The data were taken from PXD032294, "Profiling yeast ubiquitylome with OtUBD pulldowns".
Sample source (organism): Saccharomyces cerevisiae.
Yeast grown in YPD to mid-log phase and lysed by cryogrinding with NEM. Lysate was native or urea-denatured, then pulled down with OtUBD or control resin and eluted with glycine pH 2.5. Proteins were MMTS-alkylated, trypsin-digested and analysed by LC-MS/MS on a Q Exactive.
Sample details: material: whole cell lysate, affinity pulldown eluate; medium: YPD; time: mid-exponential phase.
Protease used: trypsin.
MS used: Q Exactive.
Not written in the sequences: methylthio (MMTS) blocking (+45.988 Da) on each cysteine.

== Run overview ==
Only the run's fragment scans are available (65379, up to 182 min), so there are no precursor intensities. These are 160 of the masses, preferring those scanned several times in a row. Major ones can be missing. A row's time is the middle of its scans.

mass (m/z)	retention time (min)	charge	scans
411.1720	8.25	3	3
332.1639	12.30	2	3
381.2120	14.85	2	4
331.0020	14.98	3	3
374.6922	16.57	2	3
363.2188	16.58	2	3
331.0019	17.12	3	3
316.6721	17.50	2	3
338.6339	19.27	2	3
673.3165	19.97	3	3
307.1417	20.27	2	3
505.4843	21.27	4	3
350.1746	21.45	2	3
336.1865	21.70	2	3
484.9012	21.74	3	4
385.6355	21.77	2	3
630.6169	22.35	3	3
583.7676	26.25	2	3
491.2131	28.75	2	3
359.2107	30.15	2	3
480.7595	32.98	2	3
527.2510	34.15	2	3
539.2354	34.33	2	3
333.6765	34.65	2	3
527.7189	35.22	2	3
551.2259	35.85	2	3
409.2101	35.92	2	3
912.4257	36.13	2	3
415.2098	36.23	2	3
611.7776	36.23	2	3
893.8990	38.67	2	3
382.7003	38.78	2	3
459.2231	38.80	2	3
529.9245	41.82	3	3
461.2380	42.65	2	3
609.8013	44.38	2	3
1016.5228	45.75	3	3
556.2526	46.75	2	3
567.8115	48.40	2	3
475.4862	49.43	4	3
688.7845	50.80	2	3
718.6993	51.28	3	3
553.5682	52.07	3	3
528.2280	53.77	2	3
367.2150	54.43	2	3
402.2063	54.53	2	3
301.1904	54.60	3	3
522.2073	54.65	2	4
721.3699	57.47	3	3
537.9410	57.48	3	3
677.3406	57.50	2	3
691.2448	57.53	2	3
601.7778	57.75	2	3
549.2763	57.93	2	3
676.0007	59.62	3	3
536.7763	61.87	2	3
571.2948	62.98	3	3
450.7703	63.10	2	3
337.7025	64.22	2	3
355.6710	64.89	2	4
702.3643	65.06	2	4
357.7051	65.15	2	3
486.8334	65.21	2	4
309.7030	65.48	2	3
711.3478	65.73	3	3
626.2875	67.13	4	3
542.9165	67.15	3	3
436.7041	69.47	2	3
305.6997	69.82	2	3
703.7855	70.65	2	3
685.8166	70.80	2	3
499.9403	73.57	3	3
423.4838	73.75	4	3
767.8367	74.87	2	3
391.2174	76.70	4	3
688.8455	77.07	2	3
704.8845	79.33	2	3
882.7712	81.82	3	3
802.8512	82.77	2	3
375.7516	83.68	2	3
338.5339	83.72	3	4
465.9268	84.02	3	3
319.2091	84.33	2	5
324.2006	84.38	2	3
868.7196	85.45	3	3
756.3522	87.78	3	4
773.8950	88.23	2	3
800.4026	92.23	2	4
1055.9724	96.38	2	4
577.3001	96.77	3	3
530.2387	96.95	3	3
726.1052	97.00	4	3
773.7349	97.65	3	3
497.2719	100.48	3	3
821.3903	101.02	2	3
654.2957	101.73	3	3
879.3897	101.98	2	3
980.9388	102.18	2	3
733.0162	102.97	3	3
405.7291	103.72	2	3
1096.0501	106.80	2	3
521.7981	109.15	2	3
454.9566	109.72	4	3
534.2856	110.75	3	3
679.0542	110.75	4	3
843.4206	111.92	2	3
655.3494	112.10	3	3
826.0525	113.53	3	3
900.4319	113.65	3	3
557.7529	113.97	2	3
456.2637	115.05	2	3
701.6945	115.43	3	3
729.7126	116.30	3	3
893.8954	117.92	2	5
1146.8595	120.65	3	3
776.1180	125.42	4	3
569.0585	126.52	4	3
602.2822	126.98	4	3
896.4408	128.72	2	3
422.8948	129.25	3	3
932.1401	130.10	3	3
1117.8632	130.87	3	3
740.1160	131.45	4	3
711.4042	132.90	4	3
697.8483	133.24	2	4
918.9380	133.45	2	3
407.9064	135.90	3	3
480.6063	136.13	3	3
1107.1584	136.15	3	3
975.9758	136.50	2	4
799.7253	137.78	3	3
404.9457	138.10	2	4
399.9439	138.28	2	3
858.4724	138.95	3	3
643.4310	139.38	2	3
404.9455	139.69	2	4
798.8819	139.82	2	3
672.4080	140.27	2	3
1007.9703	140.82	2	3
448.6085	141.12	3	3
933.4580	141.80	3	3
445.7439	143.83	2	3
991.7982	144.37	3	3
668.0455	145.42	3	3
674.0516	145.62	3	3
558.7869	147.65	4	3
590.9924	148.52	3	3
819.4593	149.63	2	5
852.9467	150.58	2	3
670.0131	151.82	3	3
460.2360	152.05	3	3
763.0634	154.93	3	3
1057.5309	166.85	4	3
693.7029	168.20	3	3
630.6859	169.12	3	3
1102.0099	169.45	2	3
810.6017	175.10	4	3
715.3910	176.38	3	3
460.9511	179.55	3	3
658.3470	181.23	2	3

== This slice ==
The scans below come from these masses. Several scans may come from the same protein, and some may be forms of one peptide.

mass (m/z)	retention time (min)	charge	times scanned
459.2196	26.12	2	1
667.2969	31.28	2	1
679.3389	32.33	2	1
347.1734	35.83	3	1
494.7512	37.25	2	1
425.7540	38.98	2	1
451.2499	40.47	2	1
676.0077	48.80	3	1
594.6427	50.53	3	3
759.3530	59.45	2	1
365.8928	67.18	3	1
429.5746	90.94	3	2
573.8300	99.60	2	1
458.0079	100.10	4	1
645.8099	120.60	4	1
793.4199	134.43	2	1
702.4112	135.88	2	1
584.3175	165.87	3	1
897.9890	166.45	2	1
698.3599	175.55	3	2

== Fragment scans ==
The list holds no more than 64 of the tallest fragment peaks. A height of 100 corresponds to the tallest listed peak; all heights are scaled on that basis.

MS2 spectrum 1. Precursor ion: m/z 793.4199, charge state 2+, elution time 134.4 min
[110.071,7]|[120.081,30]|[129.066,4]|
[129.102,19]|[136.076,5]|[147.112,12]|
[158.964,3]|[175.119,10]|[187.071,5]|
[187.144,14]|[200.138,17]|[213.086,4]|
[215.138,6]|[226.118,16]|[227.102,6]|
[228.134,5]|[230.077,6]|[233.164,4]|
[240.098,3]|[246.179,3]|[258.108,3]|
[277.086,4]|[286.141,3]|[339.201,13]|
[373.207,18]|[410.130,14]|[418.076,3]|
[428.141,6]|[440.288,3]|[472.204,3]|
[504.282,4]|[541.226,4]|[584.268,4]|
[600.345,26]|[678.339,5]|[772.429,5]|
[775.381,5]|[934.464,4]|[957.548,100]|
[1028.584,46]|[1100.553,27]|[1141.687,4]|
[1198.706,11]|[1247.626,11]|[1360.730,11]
Candidate peptides:
  DNGTGIAPFLPNTIR (confidence 99%)
Ion assignments: [(957.548, "y8"), (1028.584, "y9"), (120.081, "F immonium"), (600.345, "y5"), (187.144, "internal TI-CO"), (339.201, "internal GIAP"), (1198.706, "y11"), (175.119, "y1"), (230.077, "b2"), (428.141, "b5-NH3"), (215.138, "internal TI"), (1141.687, "y10"), (541.226, "b6-NH3")]

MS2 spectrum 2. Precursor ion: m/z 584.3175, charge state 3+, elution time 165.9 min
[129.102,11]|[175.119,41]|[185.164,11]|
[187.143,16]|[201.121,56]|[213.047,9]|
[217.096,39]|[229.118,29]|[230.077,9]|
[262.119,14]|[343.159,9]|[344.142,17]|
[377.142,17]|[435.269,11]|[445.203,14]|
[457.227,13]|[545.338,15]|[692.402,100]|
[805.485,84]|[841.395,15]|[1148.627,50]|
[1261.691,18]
Candidate peptides:
  FNDLLDDILFEIKR (confidence 99%)
Ion assignments: [(692.402, "y5"), (805.485, "y6"), (201.121, "internal DL-CO"), (1148.627, "y9"), (175.119, "y1"), (229.118, "internal DL"), (1261.691, "y10"), (344.142, "internal LDD"), (377.142, "b3"), (545.338, "y4"), (262.119, "b2"), (457.227, "internal DLLD"), (343.159, "internal NDL"), (230.077, "internal ND")]

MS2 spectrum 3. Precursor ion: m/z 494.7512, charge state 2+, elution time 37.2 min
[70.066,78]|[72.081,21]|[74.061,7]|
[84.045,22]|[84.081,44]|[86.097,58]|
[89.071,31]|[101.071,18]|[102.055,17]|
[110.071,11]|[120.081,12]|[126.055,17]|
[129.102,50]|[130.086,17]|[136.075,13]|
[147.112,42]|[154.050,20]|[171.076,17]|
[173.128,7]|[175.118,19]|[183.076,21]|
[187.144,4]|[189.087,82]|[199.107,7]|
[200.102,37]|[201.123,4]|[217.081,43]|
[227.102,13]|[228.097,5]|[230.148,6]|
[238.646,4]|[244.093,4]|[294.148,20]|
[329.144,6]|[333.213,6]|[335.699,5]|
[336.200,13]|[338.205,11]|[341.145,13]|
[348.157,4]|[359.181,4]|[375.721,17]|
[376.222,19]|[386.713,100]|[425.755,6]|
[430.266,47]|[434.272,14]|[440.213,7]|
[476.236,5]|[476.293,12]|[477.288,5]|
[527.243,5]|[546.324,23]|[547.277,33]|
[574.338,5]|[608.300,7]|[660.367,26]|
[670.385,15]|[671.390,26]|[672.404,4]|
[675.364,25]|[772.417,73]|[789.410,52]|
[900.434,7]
Candidate peptides:
  SEPENVSVK (confidence 99%)
Ion assignments: [(386.713, "y7^2"), (189.087, "a2"), (70.066, "P immonium"), (772.417, "y7"), (129.102, "y1-H2O"), (84.081, "K-NH3 immonium"), (217.081, "b2"), (147.112, "y1"), (675.364, "y6"), (546.324, "y5"), (84.045, "E-H2O immonium"), (72.081, "V immonium"), (102.055, "E immonium"), (130.086, "y1-NH3"), (341.145, "internal PEN"), (440.213, "internal PENV"), (333.213, "y3"), (527.243, "internal PENVS")]

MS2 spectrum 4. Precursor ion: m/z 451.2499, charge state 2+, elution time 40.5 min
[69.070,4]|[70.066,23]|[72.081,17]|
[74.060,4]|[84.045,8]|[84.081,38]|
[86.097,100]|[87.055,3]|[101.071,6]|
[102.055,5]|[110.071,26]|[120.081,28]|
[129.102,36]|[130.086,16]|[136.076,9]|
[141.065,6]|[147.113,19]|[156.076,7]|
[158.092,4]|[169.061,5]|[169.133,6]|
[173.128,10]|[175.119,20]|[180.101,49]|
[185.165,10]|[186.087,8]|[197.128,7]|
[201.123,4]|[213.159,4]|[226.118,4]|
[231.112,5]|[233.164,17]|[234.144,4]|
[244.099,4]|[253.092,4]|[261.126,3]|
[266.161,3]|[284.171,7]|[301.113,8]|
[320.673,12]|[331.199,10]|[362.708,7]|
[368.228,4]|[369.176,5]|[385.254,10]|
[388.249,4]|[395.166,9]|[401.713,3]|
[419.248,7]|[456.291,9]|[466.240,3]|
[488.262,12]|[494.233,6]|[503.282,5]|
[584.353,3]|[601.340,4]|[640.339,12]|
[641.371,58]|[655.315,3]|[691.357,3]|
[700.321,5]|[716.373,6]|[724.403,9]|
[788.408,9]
Candidate peptides:
  IM[Oxidation]GQAPIR (confidence 99%)
Ion assignments: [(86.097, "L/I immonium"), (641.371, "y6"), (70.066, "P immonium"), (175.119, "y1"), (385.254, "y3"), (788.408, "y7"), (724.403, "y7-CH4SO"), (456.291, "y4"), (84.045, "Q-NH3 immonium"), (197.128, "b2-CH4SO"), (419.248, "precursor-CH4SO^2"), (101.071, "Q immonium"), (368.228, "y3-NH3"), (158.092, "y1-NH3"), (261.126, "b2"), (584.353, "y5")]

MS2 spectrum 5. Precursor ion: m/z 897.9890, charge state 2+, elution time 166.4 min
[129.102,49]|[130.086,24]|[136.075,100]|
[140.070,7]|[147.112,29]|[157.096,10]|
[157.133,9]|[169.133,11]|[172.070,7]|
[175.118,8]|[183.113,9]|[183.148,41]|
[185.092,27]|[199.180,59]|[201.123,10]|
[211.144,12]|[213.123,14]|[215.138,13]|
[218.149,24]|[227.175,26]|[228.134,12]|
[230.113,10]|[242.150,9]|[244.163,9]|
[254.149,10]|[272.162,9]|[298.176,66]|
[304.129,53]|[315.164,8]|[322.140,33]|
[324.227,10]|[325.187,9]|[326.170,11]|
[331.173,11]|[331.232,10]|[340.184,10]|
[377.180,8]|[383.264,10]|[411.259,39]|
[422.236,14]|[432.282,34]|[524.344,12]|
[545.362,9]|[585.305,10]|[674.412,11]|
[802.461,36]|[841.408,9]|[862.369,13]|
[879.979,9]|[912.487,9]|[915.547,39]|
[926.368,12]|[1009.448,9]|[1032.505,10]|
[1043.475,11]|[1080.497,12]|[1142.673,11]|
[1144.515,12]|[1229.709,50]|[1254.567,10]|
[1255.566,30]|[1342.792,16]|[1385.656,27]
Candidate peptides:
  GTYMLSNLLQELTIAK (confidence 99%)
Ion assignments: [(136.075, "Y immonium"), (304.129, "b3-H2O"), (1229.709, "y11"), (129.102, "y1-H2O"), (915.547, "y8"), (802.461, "y7"), (432.282, "y4"), (322.140, "b3"), (147.112, "y1"), (218.149, "y2"), (130.086, "y1-NH3"), (1342.792, "y12"), (1142.673, "y10"), (674.412, "y6"), (331.232, "y3"), (201.123, "y2-NH3"), (545.362, "y5"), (315.164, "internal LSN")]

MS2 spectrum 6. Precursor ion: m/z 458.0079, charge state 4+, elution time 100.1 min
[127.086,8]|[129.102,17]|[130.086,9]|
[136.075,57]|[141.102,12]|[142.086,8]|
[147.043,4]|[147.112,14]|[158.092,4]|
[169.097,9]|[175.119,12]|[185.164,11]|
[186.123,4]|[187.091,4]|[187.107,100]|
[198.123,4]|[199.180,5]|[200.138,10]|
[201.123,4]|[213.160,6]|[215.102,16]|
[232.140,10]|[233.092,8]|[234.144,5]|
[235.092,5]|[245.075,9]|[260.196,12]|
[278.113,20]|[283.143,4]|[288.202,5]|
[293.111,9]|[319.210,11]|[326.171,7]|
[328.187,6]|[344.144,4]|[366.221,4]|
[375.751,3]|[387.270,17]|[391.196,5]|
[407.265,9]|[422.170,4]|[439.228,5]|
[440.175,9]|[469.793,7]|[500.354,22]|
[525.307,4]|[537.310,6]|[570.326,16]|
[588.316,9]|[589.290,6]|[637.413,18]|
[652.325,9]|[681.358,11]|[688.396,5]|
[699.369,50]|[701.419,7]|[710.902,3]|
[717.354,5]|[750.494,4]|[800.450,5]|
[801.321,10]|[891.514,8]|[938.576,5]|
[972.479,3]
Candidate peptides:
  DYNIQKESTLHLVLR (confidence 90%)
Ion assignments: [(136.075, "Y immonium"), (500.354, "y4"), (637.413, "y5"), (387.270, "y3"), (175.119, "y1"), (319.210, "y5^2"), (469.793, "y8^2"), (288.202, "y2"), (439.228, "internal STLH"), (938.576, "y8"), (391.196, "internal YNI"), (750.494, "y6"), (158.092, "y1-NH3"), (525.307, "y9-H2O^2"), (375.751, "y6^2")]

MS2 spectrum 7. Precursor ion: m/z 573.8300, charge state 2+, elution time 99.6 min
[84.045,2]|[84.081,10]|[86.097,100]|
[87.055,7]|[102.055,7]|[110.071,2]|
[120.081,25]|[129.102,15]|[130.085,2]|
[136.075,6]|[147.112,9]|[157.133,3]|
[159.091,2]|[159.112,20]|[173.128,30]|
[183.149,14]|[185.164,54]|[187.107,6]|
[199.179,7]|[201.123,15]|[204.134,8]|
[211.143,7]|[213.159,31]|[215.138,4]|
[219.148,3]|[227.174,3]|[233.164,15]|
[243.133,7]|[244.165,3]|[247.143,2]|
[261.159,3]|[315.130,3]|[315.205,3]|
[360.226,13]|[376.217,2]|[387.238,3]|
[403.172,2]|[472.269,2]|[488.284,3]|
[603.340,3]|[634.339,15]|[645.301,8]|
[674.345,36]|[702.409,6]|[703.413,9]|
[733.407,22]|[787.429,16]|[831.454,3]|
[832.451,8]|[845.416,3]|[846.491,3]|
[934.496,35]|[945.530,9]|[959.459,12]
Candidate peptides:
  IVFLGEQGVGK (confidence 99%)
Ion assignments: [(86.097, "L/I immonium"), (185.164, "a2"), (674.345, "y7"), (934.496, "y9"), (213.159, "b2"), (120.081, "F immonium"), (787.429, "b7"), (129.102, "y1-H2O"), (233.164, "internal FL-CO"), (360.226, "b3"), (84.081, "K-NH3 immonium"), (147.112, "y1"), (204.134, "y2"), (102.055, "E immonium"), (187.107, "y2-NH3"), (261.159, "internal FL"), (488.284, "y5"), (315.130, "internal GEQ"), (219.148, "internal VF-CO"), (247.143, "internal VF"), (84.045, "E-H2O immonium"), (130.085, "y1-NH3")]

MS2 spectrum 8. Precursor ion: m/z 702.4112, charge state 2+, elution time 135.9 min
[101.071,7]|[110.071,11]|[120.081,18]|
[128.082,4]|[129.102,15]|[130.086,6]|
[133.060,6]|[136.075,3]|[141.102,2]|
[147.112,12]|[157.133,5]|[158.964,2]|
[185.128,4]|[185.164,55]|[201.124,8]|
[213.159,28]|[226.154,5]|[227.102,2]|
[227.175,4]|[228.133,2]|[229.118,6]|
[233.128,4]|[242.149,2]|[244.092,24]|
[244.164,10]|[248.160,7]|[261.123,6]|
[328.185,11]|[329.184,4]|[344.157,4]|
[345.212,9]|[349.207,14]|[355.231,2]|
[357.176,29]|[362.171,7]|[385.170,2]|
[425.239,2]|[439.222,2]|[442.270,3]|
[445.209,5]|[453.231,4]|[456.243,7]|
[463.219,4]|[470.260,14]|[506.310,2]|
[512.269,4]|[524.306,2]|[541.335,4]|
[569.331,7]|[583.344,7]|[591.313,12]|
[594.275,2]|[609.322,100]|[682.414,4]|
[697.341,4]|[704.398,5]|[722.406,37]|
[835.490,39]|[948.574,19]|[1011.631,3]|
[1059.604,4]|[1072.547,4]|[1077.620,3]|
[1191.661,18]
Candidate peptides:
  VLDQLLLPYTTK (confidence 99%)
Ion assignments: [(609.322, "y5"), (185.164, "a2"), (835.490, "y7"), (722.406, "y6"), (357.176, "internal LDQ"), (213.159, "b2"), (244.092, "internal DQ"), (948.574, "y8"), (1191.661, "y10"), (129.102, "y1-H2O"), (349.207, "y3"), (470.260, "internal LDQL"), (591.313, "y5-H2O"), (147.112, "y1"), (328.185, "b3"), (201.124, "internal LD-CO"), (456.243, "b4"), (569.331, "b5"), (248.160, "y2"), (362.171, "internal PYT"), (101.071, "Q immonium"), (261.123, "internal PY"), (229.118, "internal LD"), (130.086, "y1-NH3"), (704.398, "y6-H2O"), (227.175, "internal LL"), (541.335, "a5"), (344.157, "internal PYT-H2O"), (1059.604, "y9-NH3"), (682.414, "b6"), (463.219, "internal PYTT"), (233.128, "internal PY-CO"), (512.269, "y4"), (136.075, "Y immonium"), (355.231, "internal QLL"), (242.149, "internal QL")]

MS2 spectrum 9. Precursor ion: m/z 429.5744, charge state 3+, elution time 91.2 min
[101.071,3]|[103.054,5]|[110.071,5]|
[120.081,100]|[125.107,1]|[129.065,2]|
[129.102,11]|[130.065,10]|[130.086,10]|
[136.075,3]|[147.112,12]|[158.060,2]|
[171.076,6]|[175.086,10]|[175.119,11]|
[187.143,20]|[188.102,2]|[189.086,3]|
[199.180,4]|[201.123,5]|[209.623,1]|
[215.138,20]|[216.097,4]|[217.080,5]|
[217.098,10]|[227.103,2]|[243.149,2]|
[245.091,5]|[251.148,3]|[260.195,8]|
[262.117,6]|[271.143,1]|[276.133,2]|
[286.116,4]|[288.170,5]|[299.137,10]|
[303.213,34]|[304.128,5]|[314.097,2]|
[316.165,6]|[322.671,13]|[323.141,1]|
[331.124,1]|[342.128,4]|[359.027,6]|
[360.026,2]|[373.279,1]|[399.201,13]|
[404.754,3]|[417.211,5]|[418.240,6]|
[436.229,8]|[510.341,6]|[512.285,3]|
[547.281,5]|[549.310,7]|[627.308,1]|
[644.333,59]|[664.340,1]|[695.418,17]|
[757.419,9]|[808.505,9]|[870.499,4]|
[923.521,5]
Candidate peptides: unassigned

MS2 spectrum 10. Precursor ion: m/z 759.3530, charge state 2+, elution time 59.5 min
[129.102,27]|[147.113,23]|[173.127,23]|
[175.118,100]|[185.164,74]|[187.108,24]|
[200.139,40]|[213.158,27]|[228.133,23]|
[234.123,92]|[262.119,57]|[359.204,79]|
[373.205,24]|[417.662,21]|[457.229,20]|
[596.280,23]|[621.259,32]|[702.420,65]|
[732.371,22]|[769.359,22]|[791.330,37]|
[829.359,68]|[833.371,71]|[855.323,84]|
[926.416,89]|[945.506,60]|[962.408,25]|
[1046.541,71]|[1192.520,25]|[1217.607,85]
Candidate peptides:
  LVEDVEPSEM[Oxidation]PEK (confidence 99%)
Ion assignments: [(185.164, "a2"), (833.371, "y7"), (129.102, "y1-H2O"), (213.158, "b2"), (962.408, "y8"), (373.205, "y3"), (147.113, "y1"), (457.229, "b4")]

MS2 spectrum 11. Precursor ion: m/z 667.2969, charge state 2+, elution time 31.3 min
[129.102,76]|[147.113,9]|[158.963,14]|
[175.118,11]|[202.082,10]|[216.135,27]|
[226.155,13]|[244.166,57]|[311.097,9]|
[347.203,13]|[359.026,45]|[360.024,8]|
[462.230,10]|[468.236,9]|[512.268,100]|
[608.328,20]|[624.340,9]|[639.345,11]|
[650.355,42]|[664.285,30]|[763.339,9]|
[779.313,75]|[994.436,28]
Candidate peptides:
  [Gln->pyro-Glu]-QEVSKDSDDTAR (confidence 99%)
Ion assignments: [(779.313, "y7"), (664.285, "y6"), (994.436, "y9"), (347.203, "y3"), (175.118, "y1"), (462.230, "y4")]

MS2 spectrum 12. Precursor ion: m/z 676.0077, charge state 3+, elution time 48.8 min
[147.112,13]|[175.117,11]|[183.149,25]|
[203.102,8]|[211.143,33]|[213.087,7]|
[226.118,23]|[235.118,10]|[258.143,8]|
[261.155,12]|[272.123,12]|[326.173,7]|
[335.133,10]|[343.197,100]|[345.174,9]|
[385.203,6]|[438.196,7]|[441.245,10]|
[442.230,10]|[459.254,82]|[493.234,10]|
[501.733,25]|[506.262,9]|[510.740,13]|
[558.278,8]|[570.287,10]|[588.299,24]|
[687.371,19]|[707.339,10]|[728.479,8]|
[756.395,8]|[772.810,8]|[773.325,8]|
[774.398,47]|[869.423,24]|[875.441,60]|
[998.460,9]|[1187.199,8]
Candidate peptides:
  ETNKPHTETITSVEPTNK (confidence 99%)
Ion assignments: [(459.254, "y4"), (875.441, "y8"), (774.398, "y7"), (588.299, "y5"), (687.371, "y6"), (510.740, "b9-H2O^2"), (147.112, "y1"), (261.155, "y2"), (442.230, "y4-NH3"), (235.118, "internal PH"), (570.287, "b5"), (441.245, "y4-H2O"), (707.339, "b6"), (345.174, "y3-NH3"), (203.102, "a2"), (213.087, "b2-H2O")]

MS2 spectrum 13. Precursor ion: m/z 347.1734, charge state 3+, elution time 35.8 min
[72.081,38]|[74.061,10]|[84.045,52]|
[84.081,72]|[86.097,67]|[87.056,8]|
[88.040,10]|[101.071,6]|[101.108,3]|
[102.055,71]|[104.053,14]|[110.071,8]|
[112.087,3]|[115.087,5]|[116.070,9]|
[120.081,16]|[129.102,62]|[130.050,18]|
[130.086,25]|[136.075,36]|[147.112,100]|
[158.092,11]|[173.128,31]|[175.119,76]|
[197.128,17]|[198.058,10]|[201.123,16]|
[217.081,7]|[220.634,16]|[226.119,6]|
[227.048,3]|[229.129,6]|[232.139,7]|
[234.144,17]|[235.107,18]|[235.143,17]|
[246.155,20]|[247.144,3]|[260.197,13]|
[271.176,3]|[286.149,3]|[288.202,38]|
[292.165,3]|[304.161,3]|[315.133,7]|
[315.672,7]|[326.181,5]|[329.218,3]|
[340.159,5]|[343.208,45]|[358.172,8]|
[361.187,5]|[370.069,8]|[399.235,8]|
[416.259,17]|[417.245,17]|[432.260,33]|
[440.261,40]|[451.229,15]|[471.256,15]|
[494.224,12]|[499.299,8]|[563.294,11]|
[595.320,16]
Candidate peptides:
  KYSDEELR (confidence 99%)
Ion assignments: [(175.119, "y1"), (84.081, "K-NH3 immonium"), (102.055, "E immonium"), (86.097, "L/I immonium"), (84.045, "E-H2O immonium"), (288.202, "y2"), (136.075, "Y immonium"), (417.245, "y3"), (494.224, "b4"), (158.092, "y1-NH3"), (88.040, "D immonium"), (399.235, "y3-H2O"), (361.187, "b3-H2O"), (101.108, "a1"), (292.165, "b2"), (271.176, "y2-NH3"), (112.087, "R-NH3 immonium")]

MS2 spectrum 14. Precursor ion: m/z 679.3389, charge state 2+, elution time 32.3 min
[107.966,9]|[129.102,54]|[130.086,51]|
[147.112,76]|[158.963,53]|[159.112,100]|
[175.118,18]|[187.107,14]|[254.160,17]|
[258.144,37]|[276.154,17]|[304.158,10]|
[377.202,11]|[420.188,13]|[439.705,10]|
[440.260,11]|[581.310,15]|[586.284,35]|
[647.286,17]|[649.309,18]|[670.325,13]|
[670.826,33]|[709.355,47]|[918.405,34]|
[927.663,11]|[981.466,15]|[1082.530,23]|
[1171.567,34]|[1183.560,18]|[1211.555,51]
Candidate peptides:
  SVPRPGDASNTEK (confidence 99%)
Ion assignments: [(159.112, "a2"), (147.112, "y1"), (129.102, "y1-H2O"), (130.086, "y1-NH3"), (1211.555, "b12"), (709.355, "b7"), (258.144, "y2-H2O"), (586.284, "y11^2"), (918.405, "y9"), (1171.567, "y11"), (670.826, "precursor-NH3^2"), (1082.530, "b11"), (1183.560, "a12"), (649.309, "y6"), (276.154, "y2"), (254.160, "internal PR"), (981.466, "b10"), (187.107, "b2"), (670.325, "precursor-H2O^2"), (377.202, "y3"), (440.260, "b4")]

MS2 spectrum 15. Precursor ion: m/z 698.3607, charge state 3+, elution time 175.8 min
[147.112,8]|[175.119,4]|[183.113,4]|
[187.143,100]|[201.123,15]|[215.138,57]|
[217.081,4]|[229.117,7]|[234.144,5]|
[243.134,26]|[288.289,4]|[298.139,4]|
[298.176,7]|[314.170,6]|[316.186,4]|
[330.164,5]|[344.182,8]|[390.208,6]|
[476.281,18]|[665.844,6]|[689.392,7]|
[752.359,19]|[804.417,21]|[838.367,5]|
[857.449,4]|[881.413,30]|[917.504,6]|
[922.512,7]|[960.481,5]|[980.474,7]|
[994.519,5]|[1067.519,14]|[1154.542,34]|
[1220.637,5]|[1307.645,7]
Candidate peptides:
  TITLEVESSDTIDNVK[GG]SK (confidence 90%)
Ion assignments: [(187.143, "a2"), (215.138, "b2"), (243.134, "internal LE"), (804.417, "y6"), (476.281, "y3"), (201.123, "internal EV-CO"), (344.182, "internal TLE"), (147.112, "y1"), (1307.645, "y11"), (689.392, "y5"), (229.117, "internal EV"), (298.176, "b3-H2O"), (917.504, "y7"), (330.164, "internal DTI"), (234.144, "y2"), (960.481, "b9"), (217.081, "internal ES"), (316.186, "b3")]

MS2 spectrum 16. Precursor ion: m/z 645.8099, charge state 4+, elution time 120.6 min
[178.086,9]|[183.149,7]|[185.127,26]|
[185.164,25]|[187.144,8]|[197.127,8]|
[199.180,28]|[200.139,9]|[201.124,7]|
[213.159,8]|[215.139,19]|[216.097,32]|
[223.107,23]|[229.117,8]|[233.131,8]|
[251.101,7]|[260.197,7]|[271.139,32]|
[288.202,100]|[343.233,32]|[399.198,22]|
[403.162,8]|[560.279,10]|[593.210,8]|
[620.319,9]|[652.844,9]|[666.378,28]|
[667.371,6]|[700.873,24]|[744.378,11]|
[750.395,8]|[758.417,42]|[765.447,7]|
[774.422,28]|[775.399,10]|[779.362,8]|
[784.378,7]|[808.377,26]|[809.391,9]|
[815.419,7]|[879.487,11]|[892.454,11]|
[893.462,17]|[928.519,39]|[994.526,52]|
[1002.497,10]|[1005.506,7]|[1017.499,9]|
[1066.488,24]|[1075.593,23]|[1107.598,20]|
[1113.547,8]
Candidate peptides: not identified

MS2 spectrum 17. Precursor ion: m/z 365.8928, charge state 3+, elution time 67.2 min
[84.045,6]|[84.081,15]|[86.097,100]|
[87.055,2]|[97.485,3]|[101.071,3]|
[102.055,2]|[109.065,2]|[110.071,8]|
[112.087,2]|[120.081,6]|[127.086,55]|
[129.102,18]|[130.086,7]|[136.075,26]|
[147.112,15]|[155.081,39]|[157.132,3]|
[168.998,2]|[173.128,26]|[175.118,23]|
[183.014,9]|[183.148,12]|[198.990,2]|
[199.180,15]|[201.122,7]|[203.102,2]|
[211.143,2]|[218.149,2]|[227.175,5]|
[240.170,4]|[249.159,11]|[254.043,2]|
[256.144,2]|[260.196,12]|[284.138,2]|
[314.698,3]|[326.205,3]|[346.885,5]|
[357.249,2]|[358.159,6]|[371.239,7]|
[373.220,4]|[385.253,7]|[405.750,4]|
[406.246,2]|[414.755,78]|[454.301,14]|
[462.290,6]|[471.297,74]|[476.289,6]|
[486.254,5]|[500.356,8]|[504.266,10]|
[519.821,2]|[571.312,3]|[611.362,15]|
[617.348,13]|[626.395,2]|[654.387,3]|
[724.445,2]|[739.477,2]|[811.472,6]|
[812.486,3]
Candidate peptides:
  GPISISRPIR (confidence 99%)
Ion assignments: [(86.097, "L/I immonium"), (414.755, "y7^2"), (471.297, "y8^2"), (127.086, "a2"), (155.081, "b2"), (173.128, "internal IS-CO"), (175.118, "y1"), (611.362, "y5-NH3"), (183.148, "internal PI-CO"), (371.239, "y6^2"), (201.122, "internal IS"), (385.253, "y3"), (462.290, "y8-H2O^2"), (811.472, "y7-NH3"), (346.885, "y9^3"), (405.750, "y7-H2O^2"), (240.170, "a3"), (654.387, "internal PISISR"), (314.698, "y5^2"), (211.143, "internal PI"), (724.445, "y6-NH3"), (519.821, "y9^2"), (112.087, "R-NH3 immonium"), (406.246, "y7-NH3^2")]

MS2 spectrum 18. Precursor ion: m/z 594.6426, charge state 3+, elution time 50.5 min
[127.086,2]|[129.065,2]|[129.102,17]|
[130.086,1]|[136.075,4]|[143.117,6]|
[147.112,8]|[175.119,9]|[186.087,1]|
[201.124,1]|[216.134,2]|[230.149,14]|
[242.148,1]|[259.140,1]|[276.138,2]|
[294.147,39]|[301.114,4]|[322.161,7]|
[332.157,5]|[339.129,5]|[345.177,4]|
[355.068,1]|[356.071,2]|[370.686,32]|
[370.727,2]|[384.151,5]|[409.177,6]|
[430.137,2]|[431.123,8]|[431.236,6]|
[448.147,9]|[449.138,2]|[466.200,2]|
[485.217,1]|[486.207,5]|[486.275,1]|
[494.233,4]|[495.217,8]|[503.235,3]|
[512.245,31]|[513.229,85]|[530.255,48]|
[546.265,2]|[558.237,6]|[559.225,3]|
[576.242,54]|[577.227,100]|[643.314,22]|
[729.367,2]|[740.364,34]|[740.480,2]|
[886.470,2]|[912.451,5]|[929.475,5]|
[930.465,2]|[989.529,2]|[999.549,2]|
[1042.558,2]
Candidate peptides:
  SKIQDK[Carbamyl]EGIPPDQQR (confidence 35%)
  [Carbamyl]-SKIQDKEGIPPDQQR (confidence 30%)
  SK[Carbamyl]IQDKEGIPPDQQR (confidence 20%)
  something else (confidence 15%)
The peaks do not settle the modification site.
Ion assignments for the first candidate: [(740.364, "y6"), (370.686, "y6^2"), (643.314, "y5"), (175.119, "y1"), (322.161, "y5^2"), (431.236, "y3"), (912.451, "b8-NH3"), (929.475, "b8"), (1042.558, "b9"), (216.134, "b2"), (546.265, "y4")]

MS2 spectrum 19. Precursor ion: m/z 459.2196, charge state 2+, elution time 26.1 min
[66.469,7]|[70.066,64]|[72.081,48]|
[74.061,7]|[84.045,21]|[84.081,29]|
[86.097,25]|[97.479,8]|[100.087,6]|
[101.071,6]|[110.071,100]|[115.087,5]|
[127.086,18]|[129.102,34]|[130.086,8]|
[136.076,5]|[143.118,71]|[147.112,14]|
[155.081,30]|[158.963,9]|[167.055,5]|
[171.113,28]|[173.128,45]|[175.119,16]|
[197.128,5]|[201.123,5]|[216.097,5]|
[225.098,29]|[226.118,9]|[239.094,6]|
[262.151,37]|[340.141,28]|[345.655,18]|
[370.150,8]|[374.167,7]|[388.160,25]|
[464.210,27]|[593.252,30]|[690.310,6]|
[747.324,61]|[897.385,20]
Candidate peptides:
  AVGPESDSR (confidence 99%)
Ion assignments: [(143.118, "a2"), (70.066, "P immonium"), (747.324, "y7"), (72.081, "V immonium"), (262.151, "y2"), (155.081, "internal GP"), (593.252, "y5"), (171.113, "b2"), (464.210, "y4"), (84.045, "E-H2O immonium"), (345.655, "y6^2"), (127.086, "internal GP-CO"), (175.119, "y1"), (374.167, "y7^2"), (690.310, "y6")]

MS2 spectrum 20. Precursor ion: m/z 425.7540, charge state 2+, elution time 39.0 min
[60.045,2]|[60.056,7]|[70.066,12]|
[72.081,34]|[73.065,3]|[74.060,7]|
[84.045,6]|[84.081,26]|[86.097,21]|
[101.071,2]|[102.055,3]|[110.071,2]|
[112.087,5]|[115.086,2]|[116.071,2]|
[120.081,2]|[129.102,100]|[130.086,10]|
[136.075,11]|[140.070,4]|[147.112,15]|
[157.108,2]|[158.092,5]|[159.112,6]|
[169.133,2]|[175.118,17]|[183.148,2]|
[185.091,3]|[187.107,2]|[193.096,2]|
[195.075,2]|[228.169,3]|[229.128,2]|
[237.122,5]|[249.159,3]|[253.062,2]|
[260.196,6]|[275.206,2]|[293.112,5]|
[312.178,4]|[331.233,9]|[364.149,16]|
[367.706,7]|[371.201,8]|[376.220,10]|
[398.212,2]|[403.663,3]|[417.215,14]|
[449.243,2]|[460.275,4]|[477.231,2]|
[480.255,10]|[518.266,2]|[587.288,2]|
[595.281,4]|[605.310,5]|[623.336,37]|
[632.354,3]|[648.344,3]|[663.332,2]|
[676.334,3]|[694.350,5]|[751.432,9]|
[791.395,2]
Candidate peptides:
  VKYEALK (confidence 99%)
Ion assignments: [(129.102, "y1-H2O"), (623.336, "y5"), (72.081, "V immonium"), (84.081, "K-NH3 immonium"), (86.097, "L/I immonium"), (364.149, "internal YEA"), (147.112, "y1"), (136.075, "Y immonium"), (376.220, "y6^2"), (130.086, "y1-NH3"), (751.432, "y6"), (331.233, "y3"), (367.706, "y6-NH3^2"), (84.045, "E-H2O immonium"), (260.196, "y2"), (460.275, "y4"), (228.169, "b2"), (102.055, "E immonium"), (477.231, "internal YEAL")]

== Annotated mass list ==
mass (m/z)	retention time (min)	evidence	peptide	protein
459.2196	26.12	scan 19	AVGPESDSR	SPA2
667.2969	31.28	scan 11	[Gln->pyro-Glu]-QEVSKDSDDTAR	SPA2
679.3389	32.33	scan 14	SVPRPGDASNTEK	RPE1
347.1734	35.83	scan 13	KYSDEELR	VMA13
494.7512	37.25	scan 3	SEPENVSVK	MRI1
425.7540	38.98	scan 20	VKYEALK	VMA13
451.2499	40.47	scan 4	IM[Oxidation]GQAPIR	RCR2
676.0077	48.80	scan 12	ETNKPHTETITSVEPTNK	SPA2
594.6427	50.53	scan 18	SKIQDK[Carbamyl]EGIPPDQQR (only a guess)	RPL40A (or a close relative), if the peptide is right
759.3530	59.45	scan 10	LVEDVEPSEM[Oxidation]PEK	SPA2
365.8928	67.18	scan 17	GPISISRPIR	NTH1
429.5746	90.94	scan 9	not assigned	-
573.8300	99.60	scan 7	IVFLGEQGVGK	YPT6
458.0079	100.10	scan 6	DYNIQKESTLHLVLR	RPL40A (or a close relative)
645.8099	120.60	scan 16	not assigned	-
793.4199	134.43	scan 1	DNGTGIAPFLPNTIR	LOA1
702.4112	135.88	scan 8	VLDQLLLPYTTK	MRI1
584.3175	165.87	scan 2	FNDLLDDILFEIKR	SPA2
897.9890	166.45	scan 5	GTYMLSNLLQELTIAK	NTH1 (or a close relative)
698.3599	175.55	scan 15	TITLEVESSDTIDNVK[GG]SK	RPL40A (or a close relative)

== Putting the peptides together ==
- Scans 2, 10, 11, 12 and 19: 5 peptides of Protein SPA2 (SPA2, P23201). These scans cover residues 106-119, 139-150, 850-862, 899-907 and 1100-1117 of its 1466 residues.
- Scans 3 and 8: 2 peptides of Methylthioribose-1-phosphate isomerase (MRI1, Q06489). These scans cover residues 11-31 of its 411 residues.
- Scans 5 and 17: 2 peptides of Cytosolic neutral trehalase (NTH1, P32356). These scans cover residues 148-163 and 613-622 of its 751 residues. 1 of the peptides could also come from a close relative.
- Scans 6 and 15: 2 peptides of Ubiquitin-ribosomal protein eL40A fusion protein (RPL40A, P0CH08). These scans cover residues 12-29 and 58-72 of its 128 residues. Each could also come from a close relative. Scan 18 may belong here too.
- Scans 13 and 20: 2 peptides of V-type proton ATPase subunit H (VMA13, P41807). These scans cover residues 329-336 and 461-467 of its 478 residues.